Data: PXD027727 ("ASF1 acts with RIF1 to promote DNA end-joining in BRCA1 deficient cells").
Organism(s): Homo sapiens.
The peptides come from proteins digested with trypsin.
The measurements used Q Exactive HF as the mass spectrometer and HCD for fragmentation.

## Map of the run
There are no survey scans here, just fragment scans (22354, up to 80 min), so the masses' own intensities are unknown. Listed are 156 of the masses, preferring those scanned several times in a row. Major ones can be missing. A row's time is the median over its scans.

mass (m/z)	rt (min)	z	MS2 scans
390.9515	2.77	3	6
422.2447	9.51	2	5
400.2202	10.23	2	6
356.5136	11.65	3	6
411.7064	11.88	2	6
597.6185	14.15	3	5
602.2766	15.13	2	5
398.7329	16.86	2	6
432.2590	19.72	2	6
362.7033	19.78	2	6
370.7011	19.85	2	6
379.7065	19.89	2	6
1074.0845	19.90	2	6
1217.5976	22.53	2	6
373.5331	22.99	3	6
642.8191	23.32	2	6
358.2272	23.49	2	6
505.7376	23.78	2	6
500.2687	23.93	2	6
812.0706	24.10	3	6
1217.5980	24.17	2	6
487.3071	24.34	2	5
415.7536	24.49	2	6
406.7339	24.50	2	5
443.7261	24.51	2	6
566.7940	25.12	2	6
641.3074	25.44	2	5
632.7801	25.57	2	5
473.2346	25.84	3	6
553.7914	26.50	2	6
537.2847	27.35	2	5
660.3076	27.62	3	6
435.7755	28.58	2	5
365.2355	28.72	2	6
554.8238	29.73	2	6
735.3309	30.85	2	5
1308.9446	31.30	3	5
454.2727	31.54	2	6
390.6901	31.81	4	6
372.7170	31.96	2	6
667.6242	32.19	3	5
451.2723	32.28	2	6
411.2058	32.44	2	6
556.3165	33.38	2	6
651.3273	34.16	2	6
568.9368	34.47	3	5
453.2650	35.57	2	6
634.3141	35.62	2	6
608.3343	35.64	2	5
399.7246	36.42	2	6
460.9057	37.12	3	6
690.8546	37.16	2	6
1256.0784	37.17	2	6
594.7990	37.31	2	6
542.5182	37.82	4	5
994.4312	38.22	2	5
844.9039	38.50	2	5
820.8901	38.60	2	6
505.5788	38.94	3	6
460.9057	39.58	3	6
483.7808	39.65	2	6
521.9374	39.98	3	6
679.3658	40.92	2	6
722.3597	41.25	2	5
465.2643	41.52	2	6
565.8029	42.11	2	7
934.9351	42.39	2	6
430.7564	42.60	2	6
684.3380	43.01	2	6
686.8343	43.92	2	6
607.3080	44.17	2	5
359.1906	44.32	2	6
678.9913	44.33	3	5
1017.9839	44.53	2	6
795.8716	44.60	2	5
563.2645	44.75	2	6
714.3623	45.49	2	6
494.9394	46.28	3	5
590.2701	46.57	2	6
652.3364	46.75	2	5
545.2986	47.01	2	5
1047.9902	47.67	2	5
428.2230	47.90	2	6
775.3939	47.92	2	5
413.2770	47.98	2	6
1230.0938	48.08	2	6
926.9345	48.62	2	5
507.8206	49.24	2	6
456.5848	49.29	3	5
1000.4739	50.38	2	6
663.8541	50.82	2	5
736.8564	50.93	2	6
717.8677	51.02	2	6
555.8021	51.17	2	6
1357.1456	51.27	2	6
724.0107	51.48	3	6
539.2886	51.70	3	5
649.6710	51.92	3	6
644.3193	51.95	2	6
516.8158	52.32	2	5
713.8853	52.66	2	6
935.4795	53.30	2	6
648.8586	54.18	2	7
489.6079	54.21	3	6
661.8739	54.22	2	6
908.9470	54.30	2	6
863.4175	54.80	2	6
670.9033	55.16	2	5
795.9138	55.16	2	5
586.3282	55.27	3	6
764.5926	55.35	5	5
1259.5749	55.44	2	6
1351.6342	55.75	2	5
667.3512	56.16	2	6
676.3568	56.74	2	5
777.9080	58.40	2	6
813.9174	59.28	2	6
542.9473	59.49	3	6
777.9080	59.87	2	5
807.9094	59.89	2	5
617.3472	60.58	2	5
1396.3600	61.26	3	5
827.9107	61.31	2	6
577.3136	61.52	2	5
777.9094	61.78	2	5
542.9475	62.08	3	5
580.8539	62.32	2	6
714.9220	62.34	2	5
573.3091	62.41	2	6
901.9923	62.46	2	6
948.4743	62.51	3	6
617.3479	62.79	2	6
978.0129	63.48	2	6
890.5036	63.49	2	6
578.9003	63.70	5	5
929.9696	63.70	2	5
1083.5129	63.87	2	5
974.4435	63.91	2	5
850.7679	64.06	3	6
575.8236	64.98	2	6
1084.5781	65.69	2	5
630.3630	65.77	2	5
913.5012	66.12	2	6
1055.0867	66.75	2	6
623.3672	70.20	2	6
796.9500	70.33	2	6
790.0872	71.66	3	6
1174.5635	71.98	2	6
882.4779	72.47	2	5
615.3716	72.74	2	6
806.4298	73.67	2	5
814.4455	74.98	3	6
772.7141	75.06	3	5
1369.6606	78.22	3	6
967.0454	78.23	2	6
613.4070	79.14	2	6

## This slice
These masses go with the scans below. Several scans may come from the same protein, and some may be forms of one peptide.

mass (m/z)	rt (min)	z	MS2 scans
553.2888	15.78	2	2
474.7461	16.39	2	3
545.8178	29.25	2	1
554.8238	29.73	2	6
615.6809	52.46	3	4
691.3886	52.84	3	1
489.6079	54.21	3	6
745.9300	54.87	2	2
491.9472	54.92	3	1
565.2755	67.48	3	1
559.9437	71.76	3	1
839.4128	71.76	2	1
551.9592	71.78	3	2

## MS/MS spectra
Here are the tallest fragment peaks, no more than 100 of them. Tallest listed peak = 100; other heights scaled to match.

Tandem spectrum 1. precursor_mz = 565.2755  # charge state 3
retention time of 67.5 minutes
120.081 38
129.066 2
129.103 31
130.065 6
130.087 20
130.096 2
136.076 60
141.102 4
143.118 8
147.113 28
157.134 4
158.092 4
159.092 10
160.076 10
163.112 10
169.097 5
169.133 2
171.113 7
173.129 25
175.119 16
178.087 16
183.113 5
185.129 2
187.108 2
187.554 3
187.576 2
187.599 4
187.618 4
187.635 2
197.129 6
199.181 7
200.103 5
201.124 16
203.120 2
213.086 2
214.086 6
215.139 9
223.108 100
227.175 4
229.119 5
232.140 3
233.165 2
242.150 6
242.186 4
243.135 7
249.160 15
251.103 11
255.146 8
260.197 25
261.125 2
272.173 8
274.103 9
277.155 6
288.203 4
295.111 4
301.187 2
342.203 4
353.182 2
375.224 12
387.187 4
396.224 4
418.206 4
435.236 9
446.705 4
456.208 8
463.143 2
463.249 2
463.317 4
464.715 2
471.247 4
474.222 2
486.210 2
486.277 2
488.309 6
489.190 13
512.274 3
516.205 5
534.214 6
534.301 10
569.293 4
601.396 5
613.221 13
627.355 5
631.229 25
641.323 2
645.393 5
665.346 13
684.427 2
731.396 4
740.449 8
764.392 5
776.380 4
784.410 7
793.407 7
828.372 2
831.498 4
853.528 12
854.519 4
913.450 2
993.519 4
Proposed peptide: SYLENPAFM[Oxidation]LLDLK plus an aluminium ion in place of three protons (+23.958 Da), site not determined - probable; SYLENP[Oxidation]AFMLLDLK with an aluminium ion in place of three protons (+23.958 Da) (unlocalised) - outside chance
Localization is not certain.
Protein: Lipoamide acyltransferase component of branched-chain alpha-keto acid dehydrogenase complex, mitochondrial (DBT, P11182)
Labelled peaks (first sequence):
120.081	immonium F
129.103	y1-H2O
130.087	y1-NH3
136.076	immonium Y
141.102	int. PA-CO
147.113	y1
169.097	int. PA
199.181	int. LL-CO
201.124	int. LD-CO
223.108	a2
227.175	int. LL
229.119	int. LD
242.186	y2-H2O
249.160	int. YL-CO
251.103	b2
260.197	y2
261.125	int. M[Oxidation]L
277.155	int. YL
295.111	int. FM[Oxidation]
342.203	int. LLD
375.224	y3
488.309	y4
601.396	y5
613.221	b5-H2O
631.229	b5
684.427	y6-CH4SO
731.396	y6-NH3
831.498	y7-CH4SO

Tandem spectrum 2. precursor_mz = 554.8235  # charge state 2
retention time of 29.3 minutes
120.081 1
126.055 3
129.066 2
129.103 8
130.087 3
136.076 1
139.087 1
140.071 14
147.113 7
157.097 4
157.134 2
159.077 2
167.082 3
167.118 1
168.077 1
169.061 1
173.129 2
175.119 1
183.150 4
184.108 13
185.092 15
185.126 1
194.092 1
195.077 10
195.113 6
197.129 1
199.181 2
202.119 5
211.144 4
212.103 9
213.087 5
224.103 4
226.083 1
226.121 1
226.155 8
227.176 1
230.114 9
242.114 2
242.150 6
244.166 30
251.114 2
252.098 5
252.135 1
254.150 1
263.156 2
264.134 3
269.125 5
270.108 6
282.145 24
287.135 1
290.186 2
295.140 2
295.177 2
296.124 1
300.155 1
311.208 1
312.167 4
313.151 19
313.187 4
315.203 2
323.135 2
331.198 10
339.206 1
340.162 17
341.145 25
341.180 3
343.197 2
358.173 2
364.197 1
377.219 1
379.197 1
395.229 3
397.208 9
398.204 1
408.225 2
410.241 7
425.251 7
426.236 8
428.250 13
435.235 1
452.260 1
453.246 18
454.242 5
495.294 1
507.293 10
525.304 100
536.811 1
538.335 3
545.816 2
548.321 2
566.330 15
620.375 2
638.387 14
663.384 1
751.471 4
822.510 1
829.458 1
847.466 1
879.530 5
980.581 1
Proposed peptide: QTGAILPPSPK - secure
Protein: Lipoamide acyltransferase component of branched-chain alpha-keto acid dehydrogenase complex, mitochondrial (DBT, P11182)
Labelled peaks:
129.066	int. GA
129.103	y1-H2O
130.087	y1-NH3
147.113	y1
157.097	int. PS-CO
159.077	int. TG
167.082	int. PS-H2O
167.118	int. PP-CO
183.150	int. LP-CO
185.092	int. PS
195.113	int. PP
199.181	int. IL-CO
202.119	a2
211.144	int. LP
212.103	b2-H2O
213.087	b2-NH3
226.155	y2-H2O
227.176	int. IL
230.114	b2
242.150	int. GAI
244.166	y2
254.150	y5-H2O 2+
263.156	y5 2+
264.134	int. PPS-H2O
269.125	b3-H2O
270.108	b3-NH3
282.145	int. PPS
287.135	b3
313.187	y3-H2O
331.198	y3
340.162	b4-H2O
341.145	b4-NH3
343.197	int. TGAI
358.173	b4
379.197	int. PPSP
395.229	int. LPPS
410.241	y4-H2O
428.250	y4
453.246	b5-H2O
507.293	y5-H2O
525.304	y5
545.816	precursor-H2O 2+
566.330	b6-H2O
620.375	y6-H2O
638.387	y6
663.384	b7-H2O
751.471	y7
822.510	y8
847.466	b9-H2O
879.530	y9
980.581	y10

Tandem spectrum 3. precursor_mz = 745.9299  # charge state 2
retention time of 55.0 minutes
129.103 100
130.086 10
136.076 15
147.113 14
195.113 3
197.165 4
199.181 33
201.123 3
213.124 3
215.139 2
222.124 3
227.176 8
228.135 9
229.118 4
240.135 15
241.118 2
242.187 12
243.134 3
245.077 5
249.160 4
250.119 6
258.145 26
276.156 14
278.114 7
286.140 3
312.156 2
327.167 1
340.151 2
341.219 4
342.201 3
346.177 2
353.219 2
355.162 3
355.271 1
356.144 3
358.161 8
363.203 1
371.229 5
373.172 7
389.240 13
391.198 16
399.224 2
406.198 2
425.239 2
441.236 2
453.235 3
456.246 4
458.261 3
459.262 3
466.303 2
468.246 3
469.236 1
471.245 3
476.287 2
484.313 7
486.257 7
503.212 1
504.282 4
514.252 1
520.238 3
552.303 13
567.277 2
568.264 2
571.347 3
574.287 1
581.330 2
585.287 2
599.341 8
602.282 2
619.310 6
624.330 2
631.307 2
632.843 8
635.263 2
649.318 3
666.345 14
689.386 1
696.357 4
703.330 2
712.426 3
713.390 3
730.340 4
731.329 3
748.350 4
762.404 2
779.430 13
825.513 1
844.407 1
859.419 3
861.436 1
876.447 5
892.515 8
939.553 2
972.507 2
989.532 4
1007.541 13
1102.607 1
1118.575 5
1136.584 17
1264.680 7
Proposed peptide: ILKEDILNYLEK - secure
Protein: Lipoamide acyltransferase component of branched-chain alpha-keto acid dehydrogenase complex, mitochondrial (DBT, P11182)
Labelled peaks:
129.103	y1-H2O
130.086	y1-NH3
136.076	immonium Y
147.113	y1
199.181	a2
201.123	int. DI-CO
215.139	int. LE-CO
227.176	b2
228.135	int. LN
229.118	int. DI
242.187	int. LK
243.134	int. LE
245.077	int. ED
250.119	int. NY-CO
258.145	y2-H2O
276.156	y2
278.114	int. NY
340.151	int. EDI-H2O
341.219	int. ILN
342.201	int. DIL
355.162	int. KED-H2O
355.271	b3
358.161	int. EDI
371.229	y3-H2O
373.172	int. KED
389.240	y3
391.198	int. LNY
406.198	int. YLE
456.246	int. DILN
466.303	b4-H2O
471.245	int. EDIL
484.313	b4
486.257	int. LKED
504.282	int. ILNY
520.238	int. NYLE
552.303	y4
571.347	a5
581.330	b5-H2O
599.341	b5
624.330	y10-NH3 2+
632.843	y10 2+
649.318	y5-NH3
666.345	y5
689.386	y11 2+
712.426	b6
762.404	y6-NH3
779.430	y6
825.513	b7
892.515	y7
939.553	b8
989.532	y8-H2O
1007.541	y8
1102.607	b9
1118.575	y9-H2O
1136.584	y9
1264.680	y10

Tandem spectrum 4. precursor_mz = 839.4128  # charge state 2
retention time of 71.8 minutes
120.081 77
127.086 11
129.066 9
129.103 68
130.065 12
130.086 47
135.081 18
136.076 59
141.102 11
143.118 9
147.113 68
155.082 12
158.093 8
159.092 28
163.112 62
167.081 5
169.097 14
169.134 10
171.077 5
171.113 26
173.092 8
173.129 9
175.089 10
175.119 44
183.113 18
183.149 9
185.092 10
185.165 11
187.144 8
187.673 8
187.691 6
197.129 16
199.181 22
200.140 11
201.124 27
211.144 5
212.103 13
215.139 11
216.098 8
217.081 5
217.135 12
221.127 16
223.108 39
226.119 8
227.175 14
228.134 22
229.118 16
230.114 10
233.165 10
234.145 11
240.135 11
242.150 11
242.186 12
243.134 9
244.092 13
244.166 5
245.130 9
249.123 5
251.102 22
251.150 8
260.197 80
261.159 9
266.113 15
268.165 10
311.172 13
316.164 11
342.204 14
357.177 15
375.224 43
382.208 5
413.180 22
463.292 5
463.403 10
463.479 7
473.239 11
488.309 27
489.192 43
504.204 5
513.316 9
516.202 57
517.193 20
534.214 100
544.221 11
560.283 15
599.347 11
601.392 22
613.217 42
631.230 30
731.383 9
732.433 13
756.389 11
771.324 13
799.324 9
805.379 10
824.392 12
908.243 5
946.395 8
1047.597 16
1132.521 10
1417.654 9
Relative to scan 1, this peptide measures about 15.99 Da lighter. Shared peaks include that scan's b2, b5, y1, y2, y3, y4 and y5.
Proposed peptide: SYLENPAFMLLDLK + an aluminium ion in place of three protons (+23.958 Da) (site open) - probable
Protein: Lipoamide acyltransferase component of branched-chain alpha-keto acid dehydrogenase complex, mitochondrial (DBT, P11182)
Labelled peaks:
120.081	immonium F
129.103	y1-H2O
130.086	y1-NH3
136.076	immonium Y
147.113	y1
223.108	a2
242.186	y2-H2O
251.102	b2
260.197	y2
316.164	int. PAF
342.204	int. LLD
375.224	y3
488.309	y4
489.192	a4
517.193	b4
601.392	y5
613.217	b5-H2O
631.230	b5
732.433	y6
771.324	a7
799.324	b7
946.395	b8
1047.597	y9

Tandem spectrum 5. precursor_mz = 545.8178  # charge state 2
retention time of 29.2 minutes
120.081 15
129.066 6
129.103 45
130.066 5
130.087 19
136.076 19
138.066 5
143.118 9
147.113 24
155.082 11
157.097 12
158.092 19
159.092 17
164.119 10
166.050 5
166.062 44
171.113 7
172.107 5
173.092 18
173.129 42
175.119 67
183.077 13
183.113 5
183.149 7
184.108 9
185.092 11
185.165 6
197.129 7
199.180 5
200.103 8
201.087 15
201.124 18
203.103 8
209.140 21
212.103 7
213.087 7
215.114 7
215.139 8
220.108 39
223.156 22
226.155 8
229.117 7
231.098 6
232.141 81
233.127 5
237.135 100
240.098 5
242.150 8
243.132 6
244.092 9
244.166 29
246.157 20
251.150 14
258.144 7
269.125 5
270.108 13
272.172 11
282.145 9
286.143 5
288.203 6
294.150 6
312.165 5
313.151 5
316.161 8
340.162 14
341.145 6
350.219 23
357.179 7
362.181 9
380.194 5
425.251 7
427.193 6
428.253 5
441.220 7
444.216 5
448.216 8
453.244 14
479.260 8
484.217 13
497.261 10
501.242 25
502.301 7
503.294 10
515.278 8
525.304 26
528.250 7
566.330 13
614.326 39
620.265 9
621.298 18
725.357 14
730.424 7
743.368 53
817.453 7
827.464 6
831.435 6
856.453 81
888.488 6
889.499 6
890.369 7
Proposed peptide: no peptide assigned

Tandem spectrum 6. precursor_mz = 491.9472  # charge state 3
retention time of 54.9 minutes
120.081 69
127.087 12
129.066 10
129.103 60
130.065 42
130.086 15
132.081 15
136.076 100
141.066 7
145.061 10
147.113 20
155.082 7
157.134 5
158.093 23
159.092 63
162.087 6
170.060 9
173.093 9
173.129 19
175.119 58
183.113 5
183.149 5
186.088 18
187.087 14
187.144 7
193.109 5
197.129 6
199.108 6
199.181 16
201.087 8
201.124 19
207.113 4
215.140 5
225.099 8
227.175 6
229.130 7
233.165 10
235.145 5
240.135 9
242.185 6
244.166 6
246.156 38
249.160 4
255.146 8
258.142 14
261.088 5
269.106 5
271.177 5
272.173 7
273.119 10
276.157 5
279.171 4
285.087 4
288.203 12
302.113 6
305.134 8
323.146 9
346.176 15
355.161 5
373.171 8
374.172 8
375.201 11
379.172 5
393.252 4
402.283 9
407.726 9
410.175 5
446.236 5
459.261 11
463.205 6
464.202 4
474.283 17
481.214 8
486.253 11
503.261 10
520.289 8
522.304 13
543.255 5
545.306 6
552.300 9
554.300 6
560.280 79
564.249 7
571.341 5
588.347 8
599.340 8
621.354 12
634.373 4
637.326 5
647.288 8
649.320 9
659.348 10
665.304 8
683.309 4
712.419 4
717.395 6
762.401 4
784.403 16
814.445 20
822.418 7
Compared with scan 3, this peptide measures about 17.03 Da lighter. Shared peaks include that scan's b2, b5, b6, y1, y2 and y4. Moved by the same mass: that scan's y5 to 649.320, y6 to 762.401.
Proposed peptide: ILKEDILN[Ammonia-loss]YLEK - favoured
Protein: Lipoamide acyltransferase component of branched-chain alpha-keto acid dehydrogenase complex, mitochondrial (DBT, P11182), if the peptide is right
Labelled peaks:
129.103	y1-H2O
130.086	y1-NH3
136.076	immonium Y
147.113	y1
199.181	a2
227.175	b2
258.142	y2-H2O
276.157	y2
355.161	int. KED-H2O
373.171	int. KED
374.172	int. LN[Ammonia-loss]Y
486.253	int. LKED
552.300	y4
560.280	y9 2+
571.341	a5
599.340	b5
649.320	y5
712.419	b6
762.401	y6

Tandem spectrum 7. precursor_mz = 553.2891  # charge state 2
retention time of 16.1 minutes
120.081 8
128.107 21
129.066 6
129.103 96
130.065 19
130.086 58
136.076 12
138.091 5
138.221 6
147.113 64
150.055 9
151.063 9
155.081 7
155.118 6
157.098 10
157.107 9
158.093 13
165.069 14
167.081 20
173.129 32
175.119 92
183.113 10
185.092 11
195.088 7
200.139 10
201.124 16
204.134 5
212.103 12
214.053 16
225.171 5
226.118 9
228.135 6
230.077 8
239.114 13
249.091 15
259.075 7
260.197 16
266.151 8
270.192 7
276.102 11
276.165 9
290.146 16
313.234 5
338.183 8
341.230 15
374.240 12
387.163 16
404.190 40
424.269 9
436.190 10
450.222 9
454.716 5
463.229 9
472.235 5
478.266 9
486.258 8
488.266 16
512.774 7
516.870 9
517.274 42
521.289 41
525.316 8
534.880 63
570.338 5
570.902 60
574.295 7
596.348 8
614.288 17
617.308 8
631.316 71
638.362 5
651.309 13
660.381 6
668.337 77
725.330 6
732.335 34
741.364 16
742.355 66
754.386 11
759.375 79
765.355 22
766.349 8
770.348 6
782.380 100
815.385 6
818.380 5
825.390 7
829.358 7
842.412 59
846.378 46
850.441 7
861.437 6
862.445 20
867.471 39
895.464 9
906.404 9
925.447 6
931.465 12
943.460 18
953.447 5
Proposed peptide: RLAM[Oxidation]EN[Deamidated]NIK - secure
Protein: Lipoamide acyltransferase component of branched-chain alpha-keto acid dehydrogenase complex, mitochondrial (DBT, P11182)
Labelled peaks:
129.103	y1-H2O
130.086	y1-NH3
147.113	y1
260.197	y2
270.192	b2
313.234	a3
341.230	b3
374.240	y3
424.269	b4-CH4SO
488.266	b4
521.289	precursor-CH4SO 2+
617.308	b5
668.337	b6-CH4SO
732.335	b6
782.380	b7-CH4SO
818.380	a7
829.358	b7-NH3
846.378	b7
895.464	b8-CH4SO

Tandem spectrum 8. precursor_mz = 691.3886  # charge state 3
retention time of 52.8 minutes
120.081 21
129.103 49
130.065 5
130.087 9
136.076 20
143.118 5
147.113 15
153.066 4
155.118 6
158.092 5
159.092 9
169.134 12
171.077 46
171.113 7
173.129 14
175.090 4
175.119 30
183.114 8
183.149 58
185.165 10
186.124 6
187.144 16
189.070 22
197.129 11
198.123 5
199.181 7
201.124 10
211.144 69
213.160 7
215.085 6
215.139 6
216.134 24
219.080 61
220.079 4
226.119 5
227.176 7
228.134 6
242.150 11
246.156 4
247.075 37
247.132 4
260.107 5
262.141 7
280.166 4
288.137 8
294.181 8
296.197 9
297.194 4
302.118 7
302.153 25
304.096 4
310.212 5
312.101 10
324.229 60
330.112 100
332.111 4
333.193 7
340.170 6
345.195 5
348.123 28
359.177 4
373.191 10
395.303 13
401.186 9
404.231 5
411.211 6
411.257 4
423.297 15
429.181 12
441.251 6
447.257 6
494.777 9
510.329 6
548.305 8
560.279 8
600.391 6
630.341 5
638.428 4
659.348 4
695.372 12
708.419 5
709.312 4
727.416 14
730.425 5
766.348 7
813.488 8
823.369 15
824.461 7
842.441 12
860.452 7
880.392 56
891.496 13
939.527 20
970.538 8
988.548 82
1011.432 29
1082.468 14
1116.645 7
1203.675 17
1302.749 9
Proposed peptide: DMTVPILVSKPPVFTGKDK - secure
Protein: Lipoamide acyltransferase component of branched-chain alpha-keto acid dehydrogenase complex, mitochondrial (DBT, P11182)
Labelled peaks:
120.081	immonium F
129.103	y1-H2O
130.087	y1-NH3
147.113	y1
219.080	a2
247.075	b2
262.141	y2
294.181	int. PPV
310.212	int. VPI
324.229	int. PIL
330.112	b3-H2O
348.123	b3
423.297	int. VPIL
429.181	b4-H2O
441.251	int. PPVF
447.257	y4
494.777	y9 2+
510.329	int. PILVS
548.305	y5
638.428	int. PILVSK
695.372	y6
708.419	y13 2+
813.488	y15 2+
891.496	y8
970.538	y9-H2O
988.548	y9
1116.645	y10
1203.675	y11
1302.749	y12

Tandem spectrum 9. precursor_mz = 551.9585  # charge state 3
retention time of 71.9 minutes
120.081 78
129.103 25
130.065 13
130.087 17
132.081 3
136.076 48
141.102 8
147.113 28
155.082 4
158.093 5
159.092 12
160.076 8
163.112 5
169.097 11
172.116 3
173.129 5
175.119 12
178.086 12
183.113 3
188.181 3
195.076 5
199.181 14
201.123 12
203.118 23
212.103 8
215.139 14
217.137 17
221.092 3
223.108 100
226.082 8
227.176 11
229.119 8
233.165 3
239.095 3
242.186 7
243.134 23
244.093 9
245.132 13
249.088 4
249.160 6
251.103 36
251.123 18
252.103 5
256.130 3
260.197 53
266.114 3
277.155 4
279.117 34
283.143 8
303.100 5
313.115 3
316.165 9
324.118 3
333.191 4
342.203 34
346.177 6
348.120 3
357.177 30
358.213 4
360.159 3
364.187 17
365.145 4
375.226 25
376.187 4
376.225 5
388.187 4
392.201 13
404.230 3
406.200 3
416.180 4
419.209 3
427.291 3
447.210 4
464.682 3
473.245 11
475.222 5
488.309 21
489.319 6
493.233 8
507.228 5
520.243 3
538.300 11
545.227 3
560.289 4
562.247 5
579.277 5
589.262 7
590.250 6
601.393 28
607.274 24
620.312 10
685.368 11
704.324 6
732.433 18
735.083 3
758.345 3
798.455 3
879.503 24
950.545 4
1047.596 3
Relative to scan 4, this peptide measures about 23.96 Da lighter. The peaks in common include that scan's b2, y1, y2, y3, y4, y5, y6 and y9. Moved by the same mass: that scan's b4 to 493.233, b5 to 607.274.
Proposed peptide: SYLENPAFMLLDLK - secure
Protein: Lipoamide acyltransferase component of branched-chain alpha-keto acid dehydrogenase complex, mitochondrial (DBT, P11182)
Labelled peaks:
120.081	immonium F
129.103	y1-H2O
130.087	y1-NH3
136.076	immonium Y
141.102	int. PA-CO
147.113	y1
169.097	int. PA
199.181	int. LL-CO
201.123	int. LD-CO
212.103	int. NP
215.139	int. LE-CO
217.137	int. ML-CO
223.108	a2
226.082	int. EN-H2O
227.176	int. LL
229.119	int. LD
242.186	y2-H2O
243.134	int. LE
244.093	int. EN
245.132	int. ML
249.160	int. YL-CO
251.103	b2
251.123	int. FM-CO
260.197	y2
277.155	int. YL
279.117	int. FM
283.143	int. NPA
316.165	int. PAF
342.203	int. LLD
346.177	b3-H2O
357.177	int. LEN
364.187	b3
375.226	y3
388.187	int. YLE-H2O
392.201	int. FML
406.200	int. YLE
447.210	int. PAFM
473.245	int. MLLD
475.222	b4-H2O
488.309	y4
493.233	b4
520.243	int. YLEN
560.289	int. PAFML
579.277	a5
589.262	b5-H2O
590.250	b5-NH3
601.393	y5
607.274	b5
704.324	b6
732.433	y6
879.503	y7
950.545	y8
1047.596	y9

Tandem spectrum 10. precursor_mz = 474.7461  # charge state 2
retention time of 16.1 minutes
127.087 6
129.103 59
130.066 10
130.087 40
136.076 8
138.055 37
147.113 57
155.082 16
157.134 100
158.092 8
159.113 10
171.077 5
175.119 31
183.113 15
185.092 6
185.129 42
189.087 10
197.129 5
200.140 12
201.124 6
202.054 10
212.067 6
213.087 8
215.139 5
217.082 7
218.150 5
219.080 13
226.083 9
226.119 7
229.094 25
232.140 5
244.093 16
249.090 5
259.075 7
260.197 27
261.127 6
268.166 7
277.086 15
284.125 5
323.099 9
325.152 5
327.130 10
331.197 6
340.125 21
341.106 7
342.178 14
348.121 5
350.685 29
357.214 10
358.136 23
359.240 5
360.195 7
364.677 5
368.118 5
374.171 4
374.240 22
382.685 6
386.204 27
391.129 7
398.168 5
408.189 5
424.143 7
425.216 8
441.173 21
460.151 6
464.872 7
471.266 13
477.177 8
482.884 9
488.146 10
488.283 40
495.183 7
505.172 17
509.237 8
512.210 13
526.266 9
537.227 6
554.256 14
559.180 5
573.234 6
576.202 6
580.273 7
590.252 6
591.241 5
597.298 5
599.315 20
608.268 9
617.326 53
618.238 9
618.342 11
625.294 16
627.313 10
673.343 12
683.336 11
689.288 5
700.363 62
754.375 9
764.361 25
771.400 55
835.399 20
Against scan 7, this peptide measures about 157.09 Da lighter. Recurring here: that scan's y1, y2 and y3. Shifted by that mass: that scan's b7 to 689.288 (b6 here).
Proposed peptide: LAM[Oxidation]ENNIK - secure
Protein: Lipoamide acyltransferase component of branched-chain alpha-keto acid dehydrogenase complex, mitochondrial (DBT, P11182)
Labelled peaks:
129.103	y1-H2O
130.087	y1-NH3
147.113	y1
157.134	a2
185.129	b2
260.197	y2
268.166	b3-CH4SO
340.125	int. ENN-H2O
342.178	int. NNI
348.121	int. AM[Oxidation]E
350.685	y6-CH4SO 2+
357.214	y3-NH3
358.136	int. ENN
374.171	y6-NH3 2+
374.240	y3
382.685	y6 2+
391.129	int. M[Oxidation]EN
488.283	y4
505.172	int. M[Oxidation]ENN
599.315	y5-H2O
617.326	y5
625.294	b6-CH4SO
689.288	b6
700.363	y6-CH4SO
764.361	y6
771.400	y7-CH4SO
835.399	y7

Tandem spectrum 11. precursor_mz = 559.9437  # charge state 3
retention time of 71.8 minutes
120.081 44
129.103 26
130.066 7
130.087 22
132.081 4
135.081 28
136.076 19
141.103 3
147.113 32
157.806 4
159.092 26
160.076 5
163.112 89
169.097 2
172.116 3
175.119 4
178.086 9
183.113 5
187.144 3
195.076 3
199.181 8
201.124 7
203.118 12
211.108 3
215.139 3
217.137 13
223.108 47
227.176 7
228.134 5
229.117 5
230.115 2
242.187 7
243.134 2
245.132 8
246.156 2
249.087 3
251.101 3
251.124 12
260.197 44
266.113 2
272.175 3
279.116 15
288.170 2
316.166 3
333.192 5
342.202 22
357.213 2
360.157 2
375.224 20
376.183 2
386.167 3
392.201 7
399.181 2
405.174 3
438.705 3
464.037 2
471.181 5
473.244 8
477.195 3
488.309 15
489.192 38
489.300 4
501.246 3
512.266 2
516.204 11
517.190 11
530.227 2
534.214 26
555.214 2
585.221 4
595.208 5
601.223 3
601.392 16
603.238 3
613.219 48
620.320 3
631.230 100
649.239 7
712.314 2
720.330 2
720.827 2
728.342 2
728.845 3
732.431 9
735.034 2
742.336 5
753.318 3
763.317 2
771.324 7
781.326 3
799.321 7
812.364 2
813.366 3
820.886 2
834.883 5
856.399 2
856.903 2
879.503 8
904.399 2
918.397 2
Same neutral mass as scan 4, at another charge and at about the same time. Shared peaks include that scan's b5, b7, y1, y2, y3, y4, y5 and y6.
Proposed peptide: SYLENPAFMLLDLK with an aluminium ion in place of three protons (+23.958 Da) (unlocalised) - probable
Protein: Lipoamide acyltransferase component of branched-chain alpha-keto acid dehydrogenase complex, mitochondrial (DBT, P11182)
Labelled peaks:
120.081	immonium F
129.103	y1-H2O
130.087	y1-NH3
136.076	immonium Y
141.103	int. PA-CO
147.113	y1
169.097	int. PA
199.181	int. LL-CO
201.124	int. LD-CO
217.137	int. ML-CO
223.108	a2
227.176	int. LL
229.117	int. LD
242.187	y2-H2O
245.132	int. ML
251.101	b2
251.124	int. FM-CO
260.197	y2
279.116	int. FM
316.166	int. PAF
342.202	int. LLD
357.213	y3-H2O
375.224	y3
392.201	int. FML
473.244	int. MLLD
488.309	y4
489.192	a4
517.190	b4
601.392	y5
603.238	a5
613.219	b5-H2O
631.230	b5
732.431	y6
771.324	a7
799.321	b7
879.503	y7

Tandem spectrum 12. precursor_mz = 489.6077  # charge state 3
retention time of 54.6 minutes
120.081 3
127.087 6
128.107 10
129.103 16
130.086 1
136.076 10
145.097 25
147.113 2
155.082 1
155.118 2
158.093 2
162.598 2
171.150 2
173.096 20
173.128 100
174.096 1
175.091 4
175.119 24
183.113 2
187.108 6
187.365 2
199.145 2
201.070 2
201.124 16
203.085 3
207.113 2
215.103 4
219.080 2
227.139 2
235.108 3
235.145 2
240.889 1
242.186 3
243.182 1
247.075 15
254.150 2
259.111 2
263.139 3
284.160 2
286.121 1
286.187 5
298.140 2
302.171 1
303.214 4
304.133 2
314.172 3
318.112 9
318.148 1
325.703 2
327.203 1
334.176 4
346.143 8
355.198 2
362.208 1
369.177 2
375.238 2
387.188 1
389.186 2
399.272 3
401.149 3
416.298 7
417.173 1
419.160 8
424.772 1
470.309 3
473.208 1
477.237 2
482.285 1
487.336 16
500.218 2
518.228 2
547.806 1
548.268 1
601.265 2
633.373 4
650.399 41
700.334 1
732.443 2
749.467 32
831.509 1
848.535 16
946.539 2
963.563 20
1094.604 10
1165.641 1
Proposed peptide: TVTAMDVVYALKR - secure
Protein: Histone H4 (H4C1, P62805)
Labelled peaks:
136.076	immonium Y
158.093	y1-NH3
171.150	int. VV-CO
173.128	a2
175.091	int. AM-CO
175.119	y1
183.113	b2-H2O
187.108	int. DV-CO
199.145	int. VV
201.124	b2
203.085	int. AM
207.113	int. YA-CO
215.103	int. DV
219.080	int. MD-CO
235.108	int. YA
235.145	int. VY-CO
242.186	int. LK
247.075	int. MD
263.139	int. VY
284.160	b3-H2O
286.121	int. TAM-H2O
286.187	y2-NH3
302.171	b3
303.214	y2
304.133	int. TAM
314.172	int. DVV
318.112	int. AMD
325.703	y5 2+
334.176	int. VYA
346.143	int. MDV
355.198	b4-H2O
362.208	int. VVY
375.238	y6 2+
399.272	y3-NH3
416.298	y3
419.160	int. TAMD
424.772	y7 2+
470.309	y4-NH3
477.237	int. DVVY
482.285	y8 2+
487.336	y4
547.806	y9 2+
601.265	b6-H2O
633.373	y5-NH3
650.399	y5
700.334	b7-H2O
732.443	y6-NH3
749.467	y6
831.509	y7-NH3
848.535	y7
946.539	y8-NH3
963.563	y8
1094.604	y9
1165.641	y10

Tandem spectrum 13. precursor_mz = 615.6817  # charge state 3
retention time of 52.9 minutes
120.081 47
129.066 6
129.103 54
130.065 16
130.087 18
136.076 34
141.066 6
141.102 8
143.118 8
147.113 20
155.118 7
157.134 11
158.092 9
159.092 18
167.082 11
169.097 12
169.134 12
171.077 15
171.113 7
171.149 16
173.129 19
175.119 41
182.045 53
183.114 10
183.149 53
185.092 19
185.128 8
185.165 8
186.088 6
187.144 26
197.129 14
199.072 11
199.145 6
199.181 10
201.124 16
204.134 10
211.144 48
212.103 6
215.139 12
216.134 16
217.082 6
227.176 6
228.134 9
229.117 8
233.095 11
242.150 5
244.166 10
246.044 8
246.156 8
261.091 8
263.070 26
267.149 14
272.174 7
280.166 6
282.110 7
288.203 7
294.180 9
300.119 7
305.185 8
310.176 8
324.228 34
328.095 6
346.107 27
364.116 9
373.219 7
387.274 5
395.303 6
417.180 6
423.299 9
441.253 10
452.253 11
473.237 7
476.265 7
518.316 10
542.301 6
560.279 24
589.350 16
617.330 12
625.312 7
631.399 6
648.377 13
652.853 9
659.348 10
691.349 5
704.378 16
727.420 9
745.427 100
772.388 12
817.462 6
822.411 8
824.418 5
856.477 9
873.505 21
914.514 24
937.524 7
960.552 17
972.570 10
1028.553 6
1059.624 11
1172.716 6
Proposed peptide: DM[Oxidation]TVPILVSKPPVFTGK - secure
Protein: Lipoamide acyltransferase component of branched-chain alpha-keto acid dehydrogenase complex, mitochondrial (DBT, P11182)
Labelled peaks:
120.081	immonium F
129.103	y1-H2O
130.087	y1-NH3
147.113	y1
199.072	b2-CH4SO
204.134	y2
263.070	b2
294.180	int. PPV
300.119	b3-CH4SO
305.185	y3
324.228	int. PIL
346.107	b3-H2O
364.116	b3
373.219	y7 2+
423.299	int. VPIL
441.253	int. PPVF
452.253	y4
542.301	b10-NH3 2+
648.377	y6
727.420	y7-H2O
745.427	y7
873.505	y8
960.552	y9
1059.624	y10
1172.716	y11

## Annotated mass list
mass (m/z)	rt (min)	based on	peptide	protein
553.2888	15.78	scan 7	RLAM[Oxidation]EN[Deamidated]NIK	DBT
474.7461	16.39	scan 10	LAM[Oxidation]ENNIK	DBT
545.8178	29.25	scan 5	not assigned	-
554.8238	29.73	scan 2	QTGAILPPSPK	DBT
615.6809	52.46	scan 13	DM[Oxidation]TVPILVSKPPVFTGK	DBT
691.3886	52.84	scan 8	DMTVPILVSKPPVFTGKDK	DBT
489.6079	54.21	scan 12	TVTAMDVVYALKR	H4C1
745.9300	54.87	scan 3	ILKEDILNYLEK	DBT
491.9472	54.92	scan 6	ILKEDILN[Ammonia-loss]YLEK (uncertain)	DBT, if the peptide is right
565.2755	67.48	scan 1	SYLENPAFM[Oxidation]LLDLK + an aluminium ion in place of three protons (+23.958 Da) (site open) (site uncertain)	DBT
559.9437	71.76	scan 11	SYLENPAFMLLDLK plus an aluminium ion in place of three protons (+23.958 Da), site not determined	DBT
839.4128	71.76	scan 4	SYLENPAFMLLDLK with an aluminium ion in place of three protons (+23.958 Da); the site is not settled	DBT
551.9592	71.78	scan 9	SYLENPAFMLLDLK	DBT

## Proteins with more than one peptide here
- Scans 1, 2, 3, 4, 7, 8, 9, 10, 11 and 13: 7 peptides of Lipoamide acyltransferase component of branched-chain alpha-keto acid dehydrogenase complex, mitochondrial (DBT, P11182). These scans cover residues 179-187, 200-222, 234-252 and 469-482 of its 482 residues. Scan 6 may belong here too.